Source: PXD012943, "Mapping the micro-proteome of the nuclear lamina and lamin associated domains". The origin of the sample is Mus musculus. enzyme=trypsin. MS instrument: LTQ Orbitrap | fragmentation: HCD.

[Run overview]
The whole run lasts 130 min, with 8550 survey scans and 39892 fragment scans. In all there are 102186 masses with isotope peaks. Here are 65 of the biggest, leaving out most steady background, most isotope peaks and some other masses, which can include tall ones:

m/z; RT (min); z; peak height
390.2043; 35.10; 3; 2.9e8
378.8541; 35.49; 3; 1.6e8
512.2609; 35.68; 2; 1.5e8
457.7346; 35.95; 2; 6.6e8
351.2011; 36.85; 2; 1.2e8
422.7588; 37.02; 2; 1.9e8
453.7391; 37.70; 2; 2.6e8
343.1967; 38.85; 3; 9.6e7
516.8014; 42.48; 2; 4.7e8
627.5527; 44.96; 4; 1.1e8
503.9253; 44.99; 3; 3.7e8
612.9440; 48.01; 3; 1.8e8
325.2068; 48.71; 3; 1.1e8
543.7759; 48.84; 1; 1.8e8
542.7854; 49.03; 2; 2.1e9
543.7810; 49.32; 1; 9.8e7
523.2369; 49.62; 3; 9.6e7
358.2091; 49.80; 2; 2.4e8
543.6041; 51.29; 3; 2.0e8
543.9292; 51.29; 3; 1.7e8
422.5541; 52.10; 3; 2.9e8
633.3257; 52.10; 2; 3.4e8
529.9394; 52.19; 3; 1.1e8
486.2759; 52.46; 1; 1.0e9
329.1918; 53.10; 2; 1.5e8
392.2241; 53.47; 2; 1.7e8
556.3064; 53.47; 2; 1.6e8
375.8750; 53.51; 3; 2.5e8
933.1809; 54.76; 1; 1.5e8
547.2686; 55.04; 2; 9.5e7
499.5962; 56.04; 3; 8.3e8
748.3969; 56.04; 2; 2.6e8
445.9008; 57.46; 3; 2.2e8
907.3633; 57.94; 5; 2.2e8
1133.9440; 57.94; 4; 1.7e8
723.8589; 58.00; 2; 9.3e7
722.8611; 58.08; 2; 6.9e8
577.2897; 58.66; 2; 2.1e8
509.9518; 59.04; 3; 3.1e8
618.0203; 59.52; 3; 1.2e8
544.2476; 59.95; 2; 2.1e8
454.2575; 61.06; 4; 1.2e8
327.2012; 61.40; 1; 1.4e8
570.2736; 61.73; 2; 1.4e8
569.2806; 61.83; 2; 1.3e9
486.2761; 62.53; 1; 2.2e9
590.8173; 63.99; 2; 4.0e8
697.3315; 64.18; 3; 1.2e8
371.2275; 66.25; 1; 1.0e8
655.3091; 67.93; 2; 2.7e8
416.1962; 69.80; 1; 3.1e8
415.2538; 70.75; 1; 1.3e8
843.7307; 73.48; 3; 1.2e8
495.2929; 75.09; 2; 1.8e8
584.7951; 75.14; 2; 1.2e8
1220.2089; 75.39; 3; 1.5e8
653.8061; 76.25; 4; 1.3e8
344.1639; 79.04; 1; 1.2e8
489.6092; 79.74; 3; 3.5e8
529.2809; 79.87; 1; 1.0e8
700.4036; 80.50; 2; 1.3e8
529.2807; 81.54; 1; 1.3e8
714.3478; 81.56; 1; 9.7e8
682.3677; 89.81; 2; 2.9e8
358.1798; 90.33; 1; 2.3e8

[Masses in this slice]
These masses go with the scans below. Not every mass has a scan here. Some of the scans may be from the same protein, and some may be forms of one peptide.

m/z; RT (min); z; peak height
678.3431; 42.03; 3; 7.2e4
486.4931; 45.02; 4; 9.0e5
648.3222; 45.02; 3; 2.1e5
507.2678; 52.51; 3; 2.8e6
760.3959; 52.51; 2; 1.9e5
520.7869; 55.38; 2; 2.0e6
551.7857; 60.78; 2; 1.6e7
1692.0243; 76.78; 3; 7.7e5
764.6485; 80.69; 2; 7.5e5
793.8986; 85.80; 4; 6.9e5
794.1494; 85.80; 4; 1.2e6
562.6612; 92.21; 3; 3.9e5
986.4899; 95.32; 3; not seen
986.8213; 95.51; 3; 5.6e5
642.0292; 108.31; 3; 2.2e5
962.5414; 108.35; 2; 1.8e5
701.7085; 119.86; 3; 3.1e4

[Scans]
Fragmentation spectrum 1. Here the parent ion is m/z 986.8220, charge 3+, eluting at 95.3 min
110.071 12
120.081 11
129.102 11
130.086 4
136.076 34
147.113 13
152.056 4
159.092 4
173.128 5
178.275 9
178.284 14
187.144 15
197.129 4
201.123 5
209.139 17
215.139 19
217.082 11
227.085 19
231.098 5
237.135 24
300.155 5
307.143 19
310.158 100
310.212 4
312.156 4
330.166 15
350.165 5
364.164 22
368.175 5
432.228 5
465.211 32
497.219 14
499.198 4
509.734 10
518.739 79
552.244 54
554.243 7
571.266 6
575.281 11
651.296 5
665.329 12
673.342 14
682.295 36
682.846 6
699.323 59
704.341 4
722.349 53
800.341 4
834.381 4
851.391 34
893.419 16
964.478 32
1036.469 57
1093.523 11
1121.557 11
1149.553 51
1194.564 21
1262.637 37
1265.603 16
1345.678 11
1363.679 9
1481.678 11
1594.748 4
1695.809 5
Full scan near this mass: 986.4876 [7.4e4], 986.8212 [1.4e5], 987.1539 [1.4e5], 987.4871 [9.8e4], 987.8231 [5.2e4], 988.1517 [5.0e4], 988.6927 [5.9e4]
Likeliest peptide: HVMEGQK[+226.0776]IITLDTATEIEGLSTGC[+57.0215]K selected as M+1, probability 0.90
Assigned peaks: imm. H (110.07) | y1-H2O (129.10) | y1-NH3 (130.09) | y1 (147.11) | internal LS-CO (173.13) | internal IT-CO (187.14) | internal IT-H2O (197.13) | internal LS (201.12) | a2 (209.14) | internal IT (215.14) | internal DT (217.08) | internal TE (231.10) | b2 (237.14) | internal IEG (300.16) | y2 (307.14) | internal TLD-H2O (312.16) | internal TLD (330.17) | b3-H2O (350.17) | y3 (364.16) | b3 (368.18) | y4 (465.21) | b4 (497.22) | b7-H2O++ (509.73) | b7++ (518.74) | y5 (552.24) | b5 (554.24) | b8++ (575.28) | y6 (665.33) | b10-H2O++ (673.34) | b6 (682.30) | y7-H2O (704.34) | y7 (722.35) | y8 (851.39) | y9 (964.48) | b7 (1036.47) | y10 (1093.52) | a8 (1121.56) | b8 (1149.55) | y11 (1194.56) | b9 (1262.64) | y12 (1265.60) | b10-H2O (1345.68) | b10 (1363.68) | y14 (1481.68) | y15 (1594.75) | y16 (1695.81)

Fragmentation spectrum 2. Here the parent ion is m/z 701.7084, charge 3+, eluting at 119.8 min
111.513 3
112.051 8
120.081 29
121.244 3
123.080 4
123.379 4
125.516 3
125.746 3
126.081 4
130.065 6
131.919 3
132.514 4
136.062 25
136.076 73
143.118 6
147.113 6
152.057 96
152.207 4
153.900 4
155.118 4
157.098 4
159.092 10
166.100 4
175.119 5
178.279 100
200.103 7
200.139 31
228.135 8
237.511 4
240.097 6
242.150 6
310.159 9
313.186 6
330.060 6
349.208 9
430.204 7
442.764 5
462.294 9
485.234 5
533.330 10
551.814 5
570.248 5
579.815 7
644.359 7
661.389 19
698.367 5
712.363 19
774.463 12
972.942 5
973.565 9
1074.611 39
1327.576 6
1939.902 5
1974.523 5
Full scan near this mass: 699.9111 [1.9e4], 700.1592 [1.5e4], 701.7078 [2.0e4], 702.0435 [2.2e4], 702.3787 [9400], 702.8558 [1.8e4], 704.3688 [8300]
Likeliest peptide: NLQEQVM[+15.9949]AVTAQIQALTTK, probability 0.99
Assigned peaks: y1 (147.11) | y3-H2O++ (166.10) | a2 (200.14) | b2 (228.14) | internal AQI (313.19) | y3 (349.21) | y8-H2O++ (442.76) | y4 (462.29) | b4 (485.23) | y5 (533.33) | y6-NH3 (644.36) | y6 (661.39) | b6 (712.36) | y9 (973.57) | y10 (1074.61)

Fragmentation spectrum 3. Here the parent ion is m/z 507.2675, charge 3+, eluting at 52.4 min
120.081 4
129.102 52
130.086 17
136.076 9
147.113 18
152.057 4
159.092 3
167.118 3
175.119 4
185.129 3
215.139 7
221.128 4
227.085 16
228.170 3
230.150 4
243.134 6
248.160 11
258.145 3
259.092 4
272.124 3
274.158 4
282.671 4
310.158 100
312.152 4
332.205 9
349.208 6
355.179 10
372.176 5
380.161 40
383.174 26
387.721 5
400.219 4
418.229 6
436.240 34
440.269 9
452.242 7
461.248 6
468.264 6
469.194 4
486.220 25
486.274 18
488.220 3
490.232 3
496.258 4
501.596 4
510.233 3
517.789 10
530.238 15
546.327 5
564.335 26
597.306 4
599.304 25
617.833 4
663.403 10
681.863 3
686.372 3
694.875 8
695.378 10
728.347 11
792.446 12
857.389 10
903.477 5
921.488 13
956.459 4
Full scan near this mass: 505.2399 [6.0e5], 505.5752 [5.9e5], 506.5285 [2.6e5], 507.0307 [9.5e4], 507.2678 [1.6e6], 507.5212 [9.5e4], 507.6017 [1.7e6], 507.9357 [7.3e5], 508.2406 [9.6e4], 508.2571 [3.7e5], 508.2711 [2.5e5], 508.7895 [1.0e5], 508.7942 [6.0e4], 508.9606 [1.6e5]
Likeliest peptide: MK[+226.0776]IEEVKSTTK, probability 0.90
Assigned peaks: y1-H2O (129.10) | y1-NH3 (130.09) | y1 (147.11) | internal IE-CO (215.14) | internal VK (228.17) | y2-H2O (230.15) | internal IE (243.13) | y2 (248.16) | internal EE (259.09) | y5-NH3++ (274.16) | y5++ (282.67) | y6++ (332.21) | y3 (349.21) | internal IEE (372.18) | y7-H2O++ (387.72) | y4-H2O (418.23) | y4 (436.24) | internal K[+226.0776]I-CO (440.27) | y8-H2O++ (452.24) | y8++ (461.25) | internal K[+226.0776]I (468.26) | b2-NH3 (469.19) | b2 (486.22) | prec-NH3+++ (501.60) | y9++ (517.79) | y5-H2O (546.33) | y5 (564.34) | internal K[+226.0776]IE (597.31) | b3 (599.30) | y6 (663.40) | y10++ (694.88) | y10++ isotope (695.38) | b4 (728.35) | y7 (792.45) | b5 (857.39) | y8-H2O (903.48) | y8 (921.49) | b6 (956.46)

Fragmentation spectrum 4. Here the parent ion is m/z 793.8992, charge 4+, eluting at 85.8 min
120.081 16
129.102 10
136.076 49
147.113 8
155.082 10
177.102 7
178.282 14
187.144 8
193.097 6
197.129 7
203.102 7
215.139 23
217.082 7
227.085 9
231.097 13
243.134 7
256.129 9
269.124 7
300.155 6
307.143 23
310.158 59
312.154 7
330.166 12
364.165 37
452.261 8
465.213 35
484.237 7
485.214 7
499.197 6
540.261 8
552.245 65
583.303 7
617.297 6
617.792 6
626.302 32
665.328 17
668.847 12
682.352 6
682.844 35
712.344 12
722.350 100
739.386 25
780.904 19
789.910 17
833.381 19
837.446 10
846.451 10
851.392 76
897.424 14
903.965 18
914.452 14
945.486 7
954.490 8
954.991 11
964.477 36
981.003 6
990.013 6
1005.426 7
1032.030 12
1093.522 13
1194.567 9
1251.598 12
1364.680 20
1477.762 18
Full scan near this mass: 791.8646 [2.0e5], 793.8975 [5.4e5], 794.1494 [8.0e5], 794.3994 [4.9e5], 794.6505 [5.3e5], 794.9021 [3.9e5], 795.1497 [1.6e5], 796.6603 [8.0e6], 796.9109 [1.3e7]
Likeliest peptide: SKHVMEGQK[+226.0776]IITLDTATEIEGLSTGC[+57.0215]K, probability 0.90
Assigned peaks: y1-H2O (129.10) | y1 (147.11) | b3++ (177.10) | internal IT-CO (187.14) | internal IT-H2O (197.13) | internal TE-CO (203.10) | internal IT (215.14) | internal DT (217.08) | internal TE (231.10) | internal EI (243.13) | internal IEG (300.16) | y2 (307.14) | internal TLD-H2O (312.15) | internal TLD (330.17) | y3 (364.17) | b4 (452.26) | y4 (465.21) | internal GQK[+226.0776] (540.26) | y5 (552.25) | b5 (583.30) | b9-H2O++ (617.30) | b9-NH3++ (617.79) | b9++ (626.30) | y6 (665.33) | b10++ (682.84) | b6 (712.34) | y7 (722.35) | b11++ (739.39) | b12-H2O++ (780.90) | b12++ (789.91) | y8-H2O (833.38) | b13-H2O++ (837.45) | b13++ (846.45) | y8 (851.39) | b8 (897.42) | b14++ (903.97) | b15-H2O++ (945.49) | b15++ (954.49) | b15++ isotope (954.99) | y9 (964.48) | b16-H2O++ (981.00) | b16++ (990.01) | y10 (1093.52) | y11 (1194.57) | b9 (1251.60) | b10 (1364.68) | b11 (1477.76)

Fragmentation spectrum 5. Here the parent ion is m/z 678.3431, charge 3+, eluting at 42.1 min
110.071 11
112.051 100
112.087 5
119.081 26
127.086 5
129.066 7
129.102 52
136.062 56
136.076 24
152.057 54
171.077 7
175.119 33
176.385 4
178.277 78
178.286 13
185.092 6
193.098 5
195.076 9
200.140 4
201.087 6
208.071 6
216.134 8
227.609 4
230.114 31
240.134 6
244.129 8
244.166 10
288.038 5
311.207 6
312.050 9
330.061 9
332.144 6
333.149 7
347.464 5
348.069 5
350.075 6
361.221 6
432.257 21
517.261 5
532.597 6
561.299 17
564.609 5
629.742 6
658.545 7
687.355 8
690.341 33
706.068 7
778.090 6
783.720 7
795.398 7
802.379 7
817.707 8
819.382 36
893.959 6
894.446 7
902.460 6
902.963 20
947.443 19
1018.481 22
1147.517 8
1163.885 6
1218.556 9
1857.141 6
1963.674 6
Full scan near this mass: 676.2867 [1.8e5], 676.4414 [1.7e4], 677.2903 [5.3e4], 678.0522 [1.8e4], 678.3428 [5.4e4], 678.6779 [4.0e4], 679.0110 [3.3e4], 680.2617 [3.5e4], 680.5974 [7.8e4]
Likeliest peptide: TQSKLEKAEAQEEEASVR, probability 0.99
Assigned peaks: imm. R-NH3 (112.09) | y1 (175.12) | b2 (230.11) | y3 (361.22) | y4 (432.26) | y5 (561.30) | y6 (690.34) | y7 (819.38) | y16-NH3++ (893.96) | y16++ (902.46) | y8 (947.44) | y9 (1018.48) | y10 (1147.52) | y11 (1218.56)

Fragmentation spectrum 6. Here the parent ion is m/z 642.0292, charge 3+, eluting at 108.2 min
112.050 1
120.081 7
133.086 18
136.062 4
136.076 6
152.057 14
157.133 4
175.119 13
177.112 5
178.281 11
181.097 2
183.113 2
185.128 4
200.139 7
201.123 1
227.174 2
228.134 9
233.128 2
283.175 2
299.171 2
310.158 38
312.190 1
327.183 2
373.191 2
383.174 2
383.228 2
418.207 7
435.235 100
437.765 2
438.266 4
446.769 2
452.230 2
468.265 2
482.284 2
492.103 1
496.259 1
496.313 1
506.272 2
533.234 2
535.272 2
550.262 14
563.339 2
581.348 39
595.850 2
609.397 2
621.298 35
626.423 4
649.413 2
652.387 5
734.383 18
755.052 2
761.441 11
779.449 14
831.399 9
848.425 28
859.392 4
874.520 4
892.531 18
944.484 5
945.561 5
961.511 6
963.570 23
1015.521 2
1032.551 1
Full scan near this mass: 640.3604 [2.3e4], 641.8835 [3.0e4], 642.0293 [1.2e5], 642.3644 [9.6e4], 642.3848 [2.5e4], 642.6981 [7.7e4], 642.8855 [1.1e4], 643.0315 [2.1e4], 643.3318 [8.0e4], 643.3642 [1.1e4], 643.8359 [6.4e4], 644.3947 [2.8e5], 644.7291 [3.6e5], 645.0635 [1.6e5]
Likeliest peptide: LLK[+226.0776]PTLALNLADPYR, probability 0.90
Assigned peaks: imm. Y (136.08) | internal LA-CO (157.13) | y1 (175.12) | internal LA (185.13) | internal LN-CO (200.14) | b2 (227.17) | internal LN (228.13) | internal ALN (299.17) | internal PTL (312.19) | internal PTLA (383.23) | y3-NH3 (418.21) | y3 (435.24) | b6-H2O++ (437.77) | b6++ (446.77) | internal K[+226.0776]P (452.23) | internal LK[+226.0776] (468.27) | b7++ (482.28) | internal PTLAL (496.31) | y4-NH3 (533.23) | y4 (550.26) | b3-H2O (563.34) | b3 (581.35) | b9++ (595.85) | y5 (621.30) | b10++ (652.39) | y6 (734.38) | b5-H2O (761.44) | b5 (779.45) | y7-NH3 (831.40) | y7 (848.43) | b6-H2O (874.52) | b6 (892.53) | y8-NH3 (944.48) | b7-H2O (945.56) | y8 (961.51) | b7 (963.57) | y9-NH3 (1015.52) | y9 (1032.55)

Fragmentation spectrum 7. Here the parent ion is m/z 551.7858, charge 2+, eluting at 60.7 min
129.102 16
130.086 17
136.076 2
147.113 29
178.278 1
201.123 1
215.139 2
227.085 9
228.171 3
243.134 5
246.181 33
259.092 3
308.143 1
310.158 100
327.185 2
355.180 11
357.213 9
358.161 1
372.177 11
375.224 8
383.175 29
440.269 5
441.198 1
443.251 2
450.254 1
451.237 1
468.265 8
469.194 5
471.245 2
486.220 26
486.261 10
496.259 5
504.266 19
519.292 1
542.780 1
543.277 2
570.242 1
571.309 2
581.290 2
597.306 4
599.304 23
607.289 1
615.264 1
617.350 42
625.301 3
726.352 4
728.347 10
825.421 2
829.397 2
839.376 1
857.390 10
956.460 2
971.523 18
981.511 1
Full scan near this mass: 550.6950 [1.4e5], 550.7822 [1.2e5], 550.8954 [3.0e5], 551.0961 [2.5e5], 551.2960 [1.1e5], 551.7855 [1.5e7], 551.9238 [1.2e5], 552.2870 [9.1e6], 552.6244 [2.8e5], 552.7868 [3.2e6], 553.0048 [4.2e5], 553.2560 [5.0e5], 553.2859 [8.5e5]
Relative to scan 3, this peptide measures about 417.22 Da lighter. Shared peaks include that scan's b2, b3, b4, b5, b6 and y1. Moved by the same mass, divided by the ion's charge: that scan's y6 to 246.18 (y2 here), y7 to 375.22 (y3 here), y8 to 504.27 (y4 here), y10++ to 486.26 (y6++ here).
Likeliest peptide: MK[+226.0776]IEEVK, probability 0.90
Assigned peaks: y1-H2O (129.10) | y1-NH3 (130.09) | y1 (147.11) | internal IE-CO (215.14) | y2-H2O (228.17) | internal IE (243.13) | y2 (246.18) | internal EE (259.09) | y3-H2O (357.21) | internal EEV (358.16) | internal IEE (372.18) | y3 (375.22) | internal K[+226.0776]I-CO (440.27) | internal K[+226.0776]I (468.27) | b2-NH3 (469.19) | internal IEEV (471.25) | b2 (486.22) | y6++ (486.26) | y4 (504.27) | prec-H2O++ (542.78) | prec-NH3++ (543.28) | a3 (571.31) | b3-H2O (581.29) | internal K[+226.0776]IE (597.31) | b3 (599.30) | y5 (617.35) | internal K[+226.0776]IEE (726.35) | b4 (728.35) | a5 (829.40) | b5-H2O (839.38) | b5 (857.39) | b6 (956.46) | y6 (971.52)

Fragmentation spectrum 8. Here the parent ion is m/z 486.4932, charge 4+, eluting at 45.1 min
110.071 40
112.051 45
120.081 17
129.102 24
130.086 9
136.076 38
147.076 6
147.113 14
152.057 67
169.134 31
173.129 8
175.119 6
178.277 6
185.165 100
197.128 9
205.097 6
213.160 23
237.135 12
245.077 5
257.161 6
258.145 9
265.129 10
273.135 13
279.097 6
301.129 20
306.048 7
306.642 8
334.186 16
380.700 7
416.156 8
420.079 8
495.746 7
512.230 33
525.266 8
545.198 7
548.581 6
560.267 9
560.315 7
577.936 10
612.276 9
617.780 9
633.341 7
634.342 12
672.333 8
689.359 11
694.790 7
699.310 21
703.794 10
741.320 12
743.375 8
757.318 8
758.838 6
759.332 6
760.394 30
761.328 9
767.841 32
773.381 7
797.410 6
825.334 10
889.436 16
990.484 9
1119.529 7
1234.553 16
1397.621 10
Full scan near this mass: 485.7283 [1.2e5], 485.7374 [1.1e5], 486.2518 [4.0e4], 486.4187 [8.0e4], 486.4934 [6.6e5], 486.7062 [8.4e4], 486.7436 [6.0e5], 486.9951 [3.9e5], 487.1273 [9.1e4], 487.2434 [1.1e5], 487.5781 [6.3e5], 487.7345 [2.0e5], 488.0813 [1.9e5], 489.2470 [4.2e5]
Likeliest peptide: LVPVHYDETEAEREQK, probability 0.99
Assigned peaks: imm. H (110.07) | y1-H2O (129.10) | y1-NH3 (130.09) | imm. Y (136.08) | y1 (147.11) | internal VP-CO (169.13) | a2 (185.17) | internal VP (197.13) | b2 (213.16) | internal VH (237.14) | internal DE (245.08) | y2-H2O (257.16) | y2-NH3 (258.15) | internal HY-CO (273.14) | internal YD (279.10) | internal HY (301.13) | internal PVH (334.19) | y6++ (380.70) | internal HYD (416.16) | y8++ (495.75) | y12+++ (512.23) | internal HYDE (545.20) | y9++ (560.27) | y4 (560.32) | internal PVHYD (612.28) | y10++ (617.78) | y5-NH3 (672.33) | y5 (689.36) | y11++ (699.31) | internal PVHYDE (741.32) | y6-NH3 (743.38) | y12-H2O++ (758.84) | y12-NH3++ (759.33) | y6 (760.39) | y12++ (767.84) | y7 (889.44) | y8 (990.48) | y9 (1119.53) | y10 (1234.55) | y11 (1397.62)

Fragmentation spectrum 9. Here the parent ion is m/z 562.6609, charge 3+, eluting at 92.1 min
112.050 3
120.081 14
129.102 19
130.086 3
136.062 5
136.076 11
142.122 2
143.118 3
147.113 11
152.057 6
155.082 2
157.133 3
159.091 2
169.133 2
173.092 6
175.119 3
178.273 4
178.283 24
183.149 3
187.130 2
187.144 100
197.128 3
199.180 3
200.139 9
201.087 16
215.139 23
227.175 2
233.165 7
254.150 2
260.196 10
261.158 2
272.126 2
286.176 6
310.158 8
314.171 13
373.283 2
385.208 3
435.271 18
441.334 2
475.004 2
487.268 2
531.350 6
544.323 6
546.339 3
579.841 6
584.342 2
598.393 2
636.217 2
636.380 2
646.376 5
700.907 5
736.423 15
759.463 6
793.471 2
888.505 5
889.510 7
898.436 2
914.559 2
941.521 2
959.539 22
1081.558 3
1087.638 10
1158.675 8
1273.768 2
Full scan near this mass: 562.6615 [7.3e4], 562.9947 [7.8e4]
Likeliest peptide: TLAEIAKAELDGTILK, probability 0.99
Assigned peaks: y1-H2O (129.10) | y1-NH3 (130.09) | y1 (147.11) | internal AE-CO (173.09) | y3++ (187.14) | b2-H2O (197.13) | internal IL-CO (199.18) | internal AK (200.14) | internal AE (201.09) | b2 (215.14) | internal IL (227.18) | y2 (260.20) | b3 (286.18) | internal LAE (314.17) | y3 (373.28) | internal AEIA (385.21) | y5 (531.35) | y10++ (544.32) | y11++ (579.84) | y12++ (636.38) | y6 (646.38) | y13++ (700.91) | y14++ (736.42) | y7 (759.46) | y8 (888.51) | y9 (959.54) | y10 (1087.64) | y11 (1158.68)

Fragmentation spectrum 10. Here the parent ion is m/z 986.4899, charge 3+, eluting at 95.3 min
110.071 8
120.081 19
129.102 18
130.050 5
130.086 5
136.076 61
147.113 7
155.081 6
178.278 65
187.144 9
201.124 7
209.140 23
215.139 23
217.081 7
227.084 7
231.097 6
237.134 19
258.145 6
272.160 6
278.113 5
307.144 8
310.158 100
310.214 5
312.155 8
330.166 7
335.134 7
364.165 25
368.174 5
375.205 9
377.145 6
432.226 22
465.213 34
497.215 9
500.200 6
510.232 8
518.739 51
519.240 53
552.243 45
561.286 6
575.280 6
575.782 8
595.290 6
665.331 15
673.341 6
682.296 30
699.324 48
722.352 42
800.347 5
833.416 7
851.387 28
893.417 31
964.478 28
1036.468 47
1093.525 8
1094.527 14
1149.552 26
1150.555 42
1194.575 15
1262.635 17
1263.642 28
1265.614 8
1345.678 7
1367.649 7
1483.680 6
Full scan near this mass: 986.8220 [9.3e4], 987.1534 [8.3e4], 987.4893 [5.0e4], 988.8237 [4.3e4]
Compared with scan 4, the neutral mass is about 215.12 Da lighter. Shared peaks include that scan's y4, y5, y6, y7, y8, y9, y10 and y11. Shifted by that mass: scan 4's b4 to 237.13 (b2 here), b5 to 368.17 (b3 here), b6 to 497.22 (b4 here), b8 to 682.30 (b6 here), b9 to 1036.47 (b7 here).
Likeliest peptide: HVMEGQK[+226.0776]IITLDTATEIEGLSTGC[+57.0215]K, probability 0.90
Assigned peaks: imm. H (110.07) | y1-H2O (129.10) | y1-NH3 (130.09) | y1 (147.11) | internal IT-CO (187.14) | internal LS (201.12) | a2 (209.14) | internal IT (215.14) | internal DT (217.08) | internal TE (231.10) | b2 (237.13) | internal GLS (258.15) | y2 (307.14) | internal TLD-H2O (312.16) | internal TLD (330.17) | y3 (364.17) | b3 (368.17) | y4 (465.21) | b4 (497.22) | b7-NH3++ (510.23) | b7++ (518.74) | b7++ isotope (519.24) | y5 (552.24) | b8++ (575.28) | b8++ isotope (575.78) | y6 (665.33) | b10-H2O++ (673.34) | b6 (682.30) | y7 (722.35) | y8 (851.39) | y9 (964.48) | b7 (1036.47) | y10 (1093.53) | b8 (1149.55) | y11 (1194.58) | b9 (1262.64) | y12 (1265.61) | b10-H2O (1345.68)

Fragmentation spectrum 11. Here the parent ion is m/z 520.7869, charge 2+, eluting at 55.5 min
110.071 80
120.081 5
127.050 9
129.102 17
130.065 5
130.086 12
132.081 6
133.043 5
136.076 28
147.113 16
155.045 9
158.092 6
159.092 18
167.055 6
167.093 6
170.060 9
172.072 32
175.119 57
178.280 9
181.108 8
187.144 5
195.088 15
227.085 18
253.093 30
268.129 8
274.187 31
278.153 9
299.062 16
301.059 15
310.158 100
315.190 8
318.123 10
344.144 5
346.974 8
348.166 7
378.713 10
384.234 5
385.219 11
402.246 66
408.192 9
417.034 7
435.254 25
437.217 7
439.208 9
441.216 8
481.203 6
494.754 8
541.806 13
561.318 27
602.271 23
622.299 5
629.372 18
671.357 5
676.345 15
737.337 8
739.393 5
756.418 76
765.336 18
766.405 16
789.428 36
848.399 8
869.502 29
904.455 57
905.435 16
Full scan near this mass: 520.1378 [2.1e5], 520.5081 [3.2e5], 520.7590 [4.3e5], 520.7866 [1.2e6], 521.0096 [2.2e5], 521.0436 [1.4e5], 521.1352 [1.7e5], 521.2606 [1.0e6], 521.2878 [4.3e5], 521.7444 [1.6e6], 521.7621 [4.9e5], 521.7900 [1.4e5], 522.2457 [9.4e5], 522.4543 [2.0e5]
Likeliest peptide: GNLK[+226.0776]QVR, probability 0.90
Assigned peaks: b2-NH3 (155.05) | y1-NH3 (158.09) | b2 (172.07) | y1 (175.12) | b3-NH3 (268.13) | y2 (274.19) | y4++ (378.71) | y3-H2O (384.23) | y3-NH3 (385.22) | y3 (402.25) | y5++ (435.25) | b4-NH3 (622.30) | y4-NH3 (739.39) | y4 (756.42) | y5 (869.50)

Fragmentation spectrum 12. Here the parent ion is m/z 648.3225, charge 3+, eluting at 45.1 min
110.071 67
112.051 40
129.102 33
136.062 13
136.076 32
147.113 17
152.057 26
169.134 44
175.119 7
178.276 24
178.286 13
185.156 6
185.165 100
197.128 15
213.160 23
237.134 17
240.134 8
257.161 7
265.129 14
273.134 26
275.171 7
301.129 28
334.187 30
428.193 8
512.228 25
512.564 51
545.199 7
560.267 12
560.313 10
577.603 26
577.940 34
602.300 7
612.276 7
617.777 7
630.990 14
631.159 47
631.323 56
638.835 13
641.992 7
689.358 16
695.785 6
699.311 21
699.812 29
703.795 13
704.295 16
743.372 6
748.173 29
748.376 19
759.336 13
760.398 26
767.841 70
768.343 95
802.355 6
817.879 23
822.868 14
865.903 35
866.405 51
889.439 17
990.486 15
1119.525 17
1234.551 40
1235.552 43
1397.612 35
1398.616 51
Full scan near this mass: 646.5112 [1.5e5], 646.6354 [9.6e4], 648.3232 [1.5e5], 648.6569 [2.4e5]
Same neutral mass as scan 8, in a different charge state and at about the same time. The peaks in common include scan 8's y8, y9, y9++, y10, y10++, y11, y11++ and y12++.
Likeliest peptide: LVPVHYDETEAEREQK, probability 0.99
Assigned peaks: imm. H (110.07) | y1-H2O (129.10) | imm. Y (136.08) | y1 (147.11) | a2 (185.17) | b2 (213.16) | y2-H2O (257.16) | y2 (275.17) | internal PVH (334.19) | internal HYDE (545.20) | y9++ (560.27) | y4 (560.31) | y14+++ (577.60) | y14+++ isotope (577.94) | internal PVHYD (612.28) | y10++ (617.78) | y5 (689.36) | y11++ (699.31) | y11++ isotope (699.81) | y6-NH3 (743.37) | y12-NH3++ (759.34) | y6 (760.40) | y12++ (767.84) | y12++ isotope (768.34) | y14++ (865.90) | y14++ isotope (866.41) | y7 (889.44) | y8 (990.49) | y9 (1119.53) | y10 (1234.55) | y10 isotope (1235.55) | y11 (1397.61) | y11 isotope (1398.62)

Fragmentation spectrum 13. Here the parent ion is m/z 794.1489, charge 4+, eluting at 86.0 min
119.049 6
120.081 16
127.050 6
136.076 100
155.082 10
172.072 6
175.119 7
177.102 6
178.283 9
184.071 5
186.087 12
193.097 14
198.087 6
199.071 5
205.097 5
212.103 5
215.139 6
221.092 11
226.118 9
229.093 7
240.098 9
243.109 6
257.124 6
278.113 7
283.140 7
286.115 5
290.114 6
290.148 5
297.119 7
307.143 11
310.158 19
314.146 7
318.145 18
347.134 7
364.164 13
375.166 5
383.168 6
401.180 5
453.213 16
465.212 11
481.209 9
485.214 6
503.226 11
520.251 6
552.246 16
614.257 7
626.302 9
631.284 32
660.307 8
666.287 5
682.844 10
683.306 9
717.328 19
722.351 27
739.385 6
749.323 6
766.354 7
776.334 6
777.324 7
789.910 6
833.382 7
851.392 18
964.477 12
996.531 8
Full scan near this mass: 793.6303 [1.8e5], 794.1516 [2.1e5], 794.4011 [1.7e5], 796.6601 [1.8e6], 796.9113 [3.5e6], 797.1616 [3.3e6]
Likeliest peptide: SKHVMEGQK[+226.0776]IITLDTATEIEGLSTGC[+57.0215]K selected as M+1, probability 0.80; SK[+226.0776]HVMEGQKIITLDTATEIEGLSTGC[+57.0215]K selected as M+1, probability 0.10
The doubt is over which residue is modified.
Assigned peaks, assuming the first: b3++ (177.10) | b7+++ (257.12) | y2-NH3 (290.11) | y2 (307.14) | y3-NH3 (347.13) | y3 (364.16) | y4 (465.21) | y5 (552.25) | b9++ (626.30) | b10++ (682.84) | y7 (722.35) | b11++ (739.39) | b12++ (789.91) | y8-H2O (833.38) | y8 (851.39) | y9 (964.48)

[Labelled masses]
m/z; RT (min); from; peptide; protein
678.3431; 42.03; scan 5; TQSKLEKAEAQEEEASVR; Wdr46
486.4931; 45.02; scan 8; LVPVHYDETEAEREQK; Ngdn
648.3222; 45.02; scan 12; LVPVHYDETEAEREQK; Ngdn
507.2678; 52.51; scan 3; MK[+226.0776]IEEVKSTTK; Ruvbl1
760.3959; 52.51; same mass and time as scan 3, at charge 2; MK[+226.0776]IEEVKSTTK; Ruvbl1
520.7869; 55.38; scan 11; GNLK[+226.0776]QVR; Pspc1
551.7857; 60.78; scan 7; MK[+226.0776]IEEVK; Ruvbl1
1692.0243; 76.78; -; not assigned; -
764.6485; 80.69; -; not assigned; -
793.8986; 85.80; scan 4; SKHVMEGQK[+226.0776]IITLDTATEIEGLSTGC[+57.0215]K; Zbtb33
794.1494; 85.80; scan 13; SKHVMEGQK[+226.0776]IITLDTATEIEGLSTGC[+57.0215]K selected as M+1 (site uncertain); Zbtb33
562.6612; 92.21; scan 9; TLAEIAKAELDGTILK; Pspc1
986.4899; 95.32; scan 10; HVMEGQK[+226.0776]IITLDTATEIEGLSTGC[+57.0215]K; Zbtb33
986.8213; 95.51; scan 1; HVMEGQK[+226.0776]IITLDTATEIEGLSTGC[+57.0215]K selected as M+1; Zbtb33
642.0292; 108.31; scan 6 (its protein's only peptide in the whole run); LLK[+226.0776]PTLALNLADPYR; Junb (rests on one peptide)
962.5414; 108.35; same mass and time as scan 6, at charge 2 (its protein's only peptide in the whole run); LLK[+226.0776]PTLALNLADPYR; Junb (rests on one peptide)
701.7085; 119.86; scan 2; NLQEQVM[+15.9949]AVTAQIQALTTK; Ngdn

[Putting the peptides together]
- Scans 1, 4, 10 and 13: 2 peptides of Transcriptional regulator Kaiso (Zbtb33, Q8BN78). These scans cover residues 404-430 of its 671 residues.
- Scans 2, 8 and 12: 2 peptides of Neuroguidin (Ngdn, Q9DB96). These scans cover residues 20-38 and 176-191 of its 315 residues.
- Scans 3 and 7: 2 peptides of RuvB-like 1 (Ruvbl1, P60122). These scans cover residues 1-11 of its 456 residues.
- Scans 9 and 11: 2 peptides of Paraspeckle component 1 (Pspc1, Q8R326). These scans cover residues 5-11 and 127-142 of its 523 residues.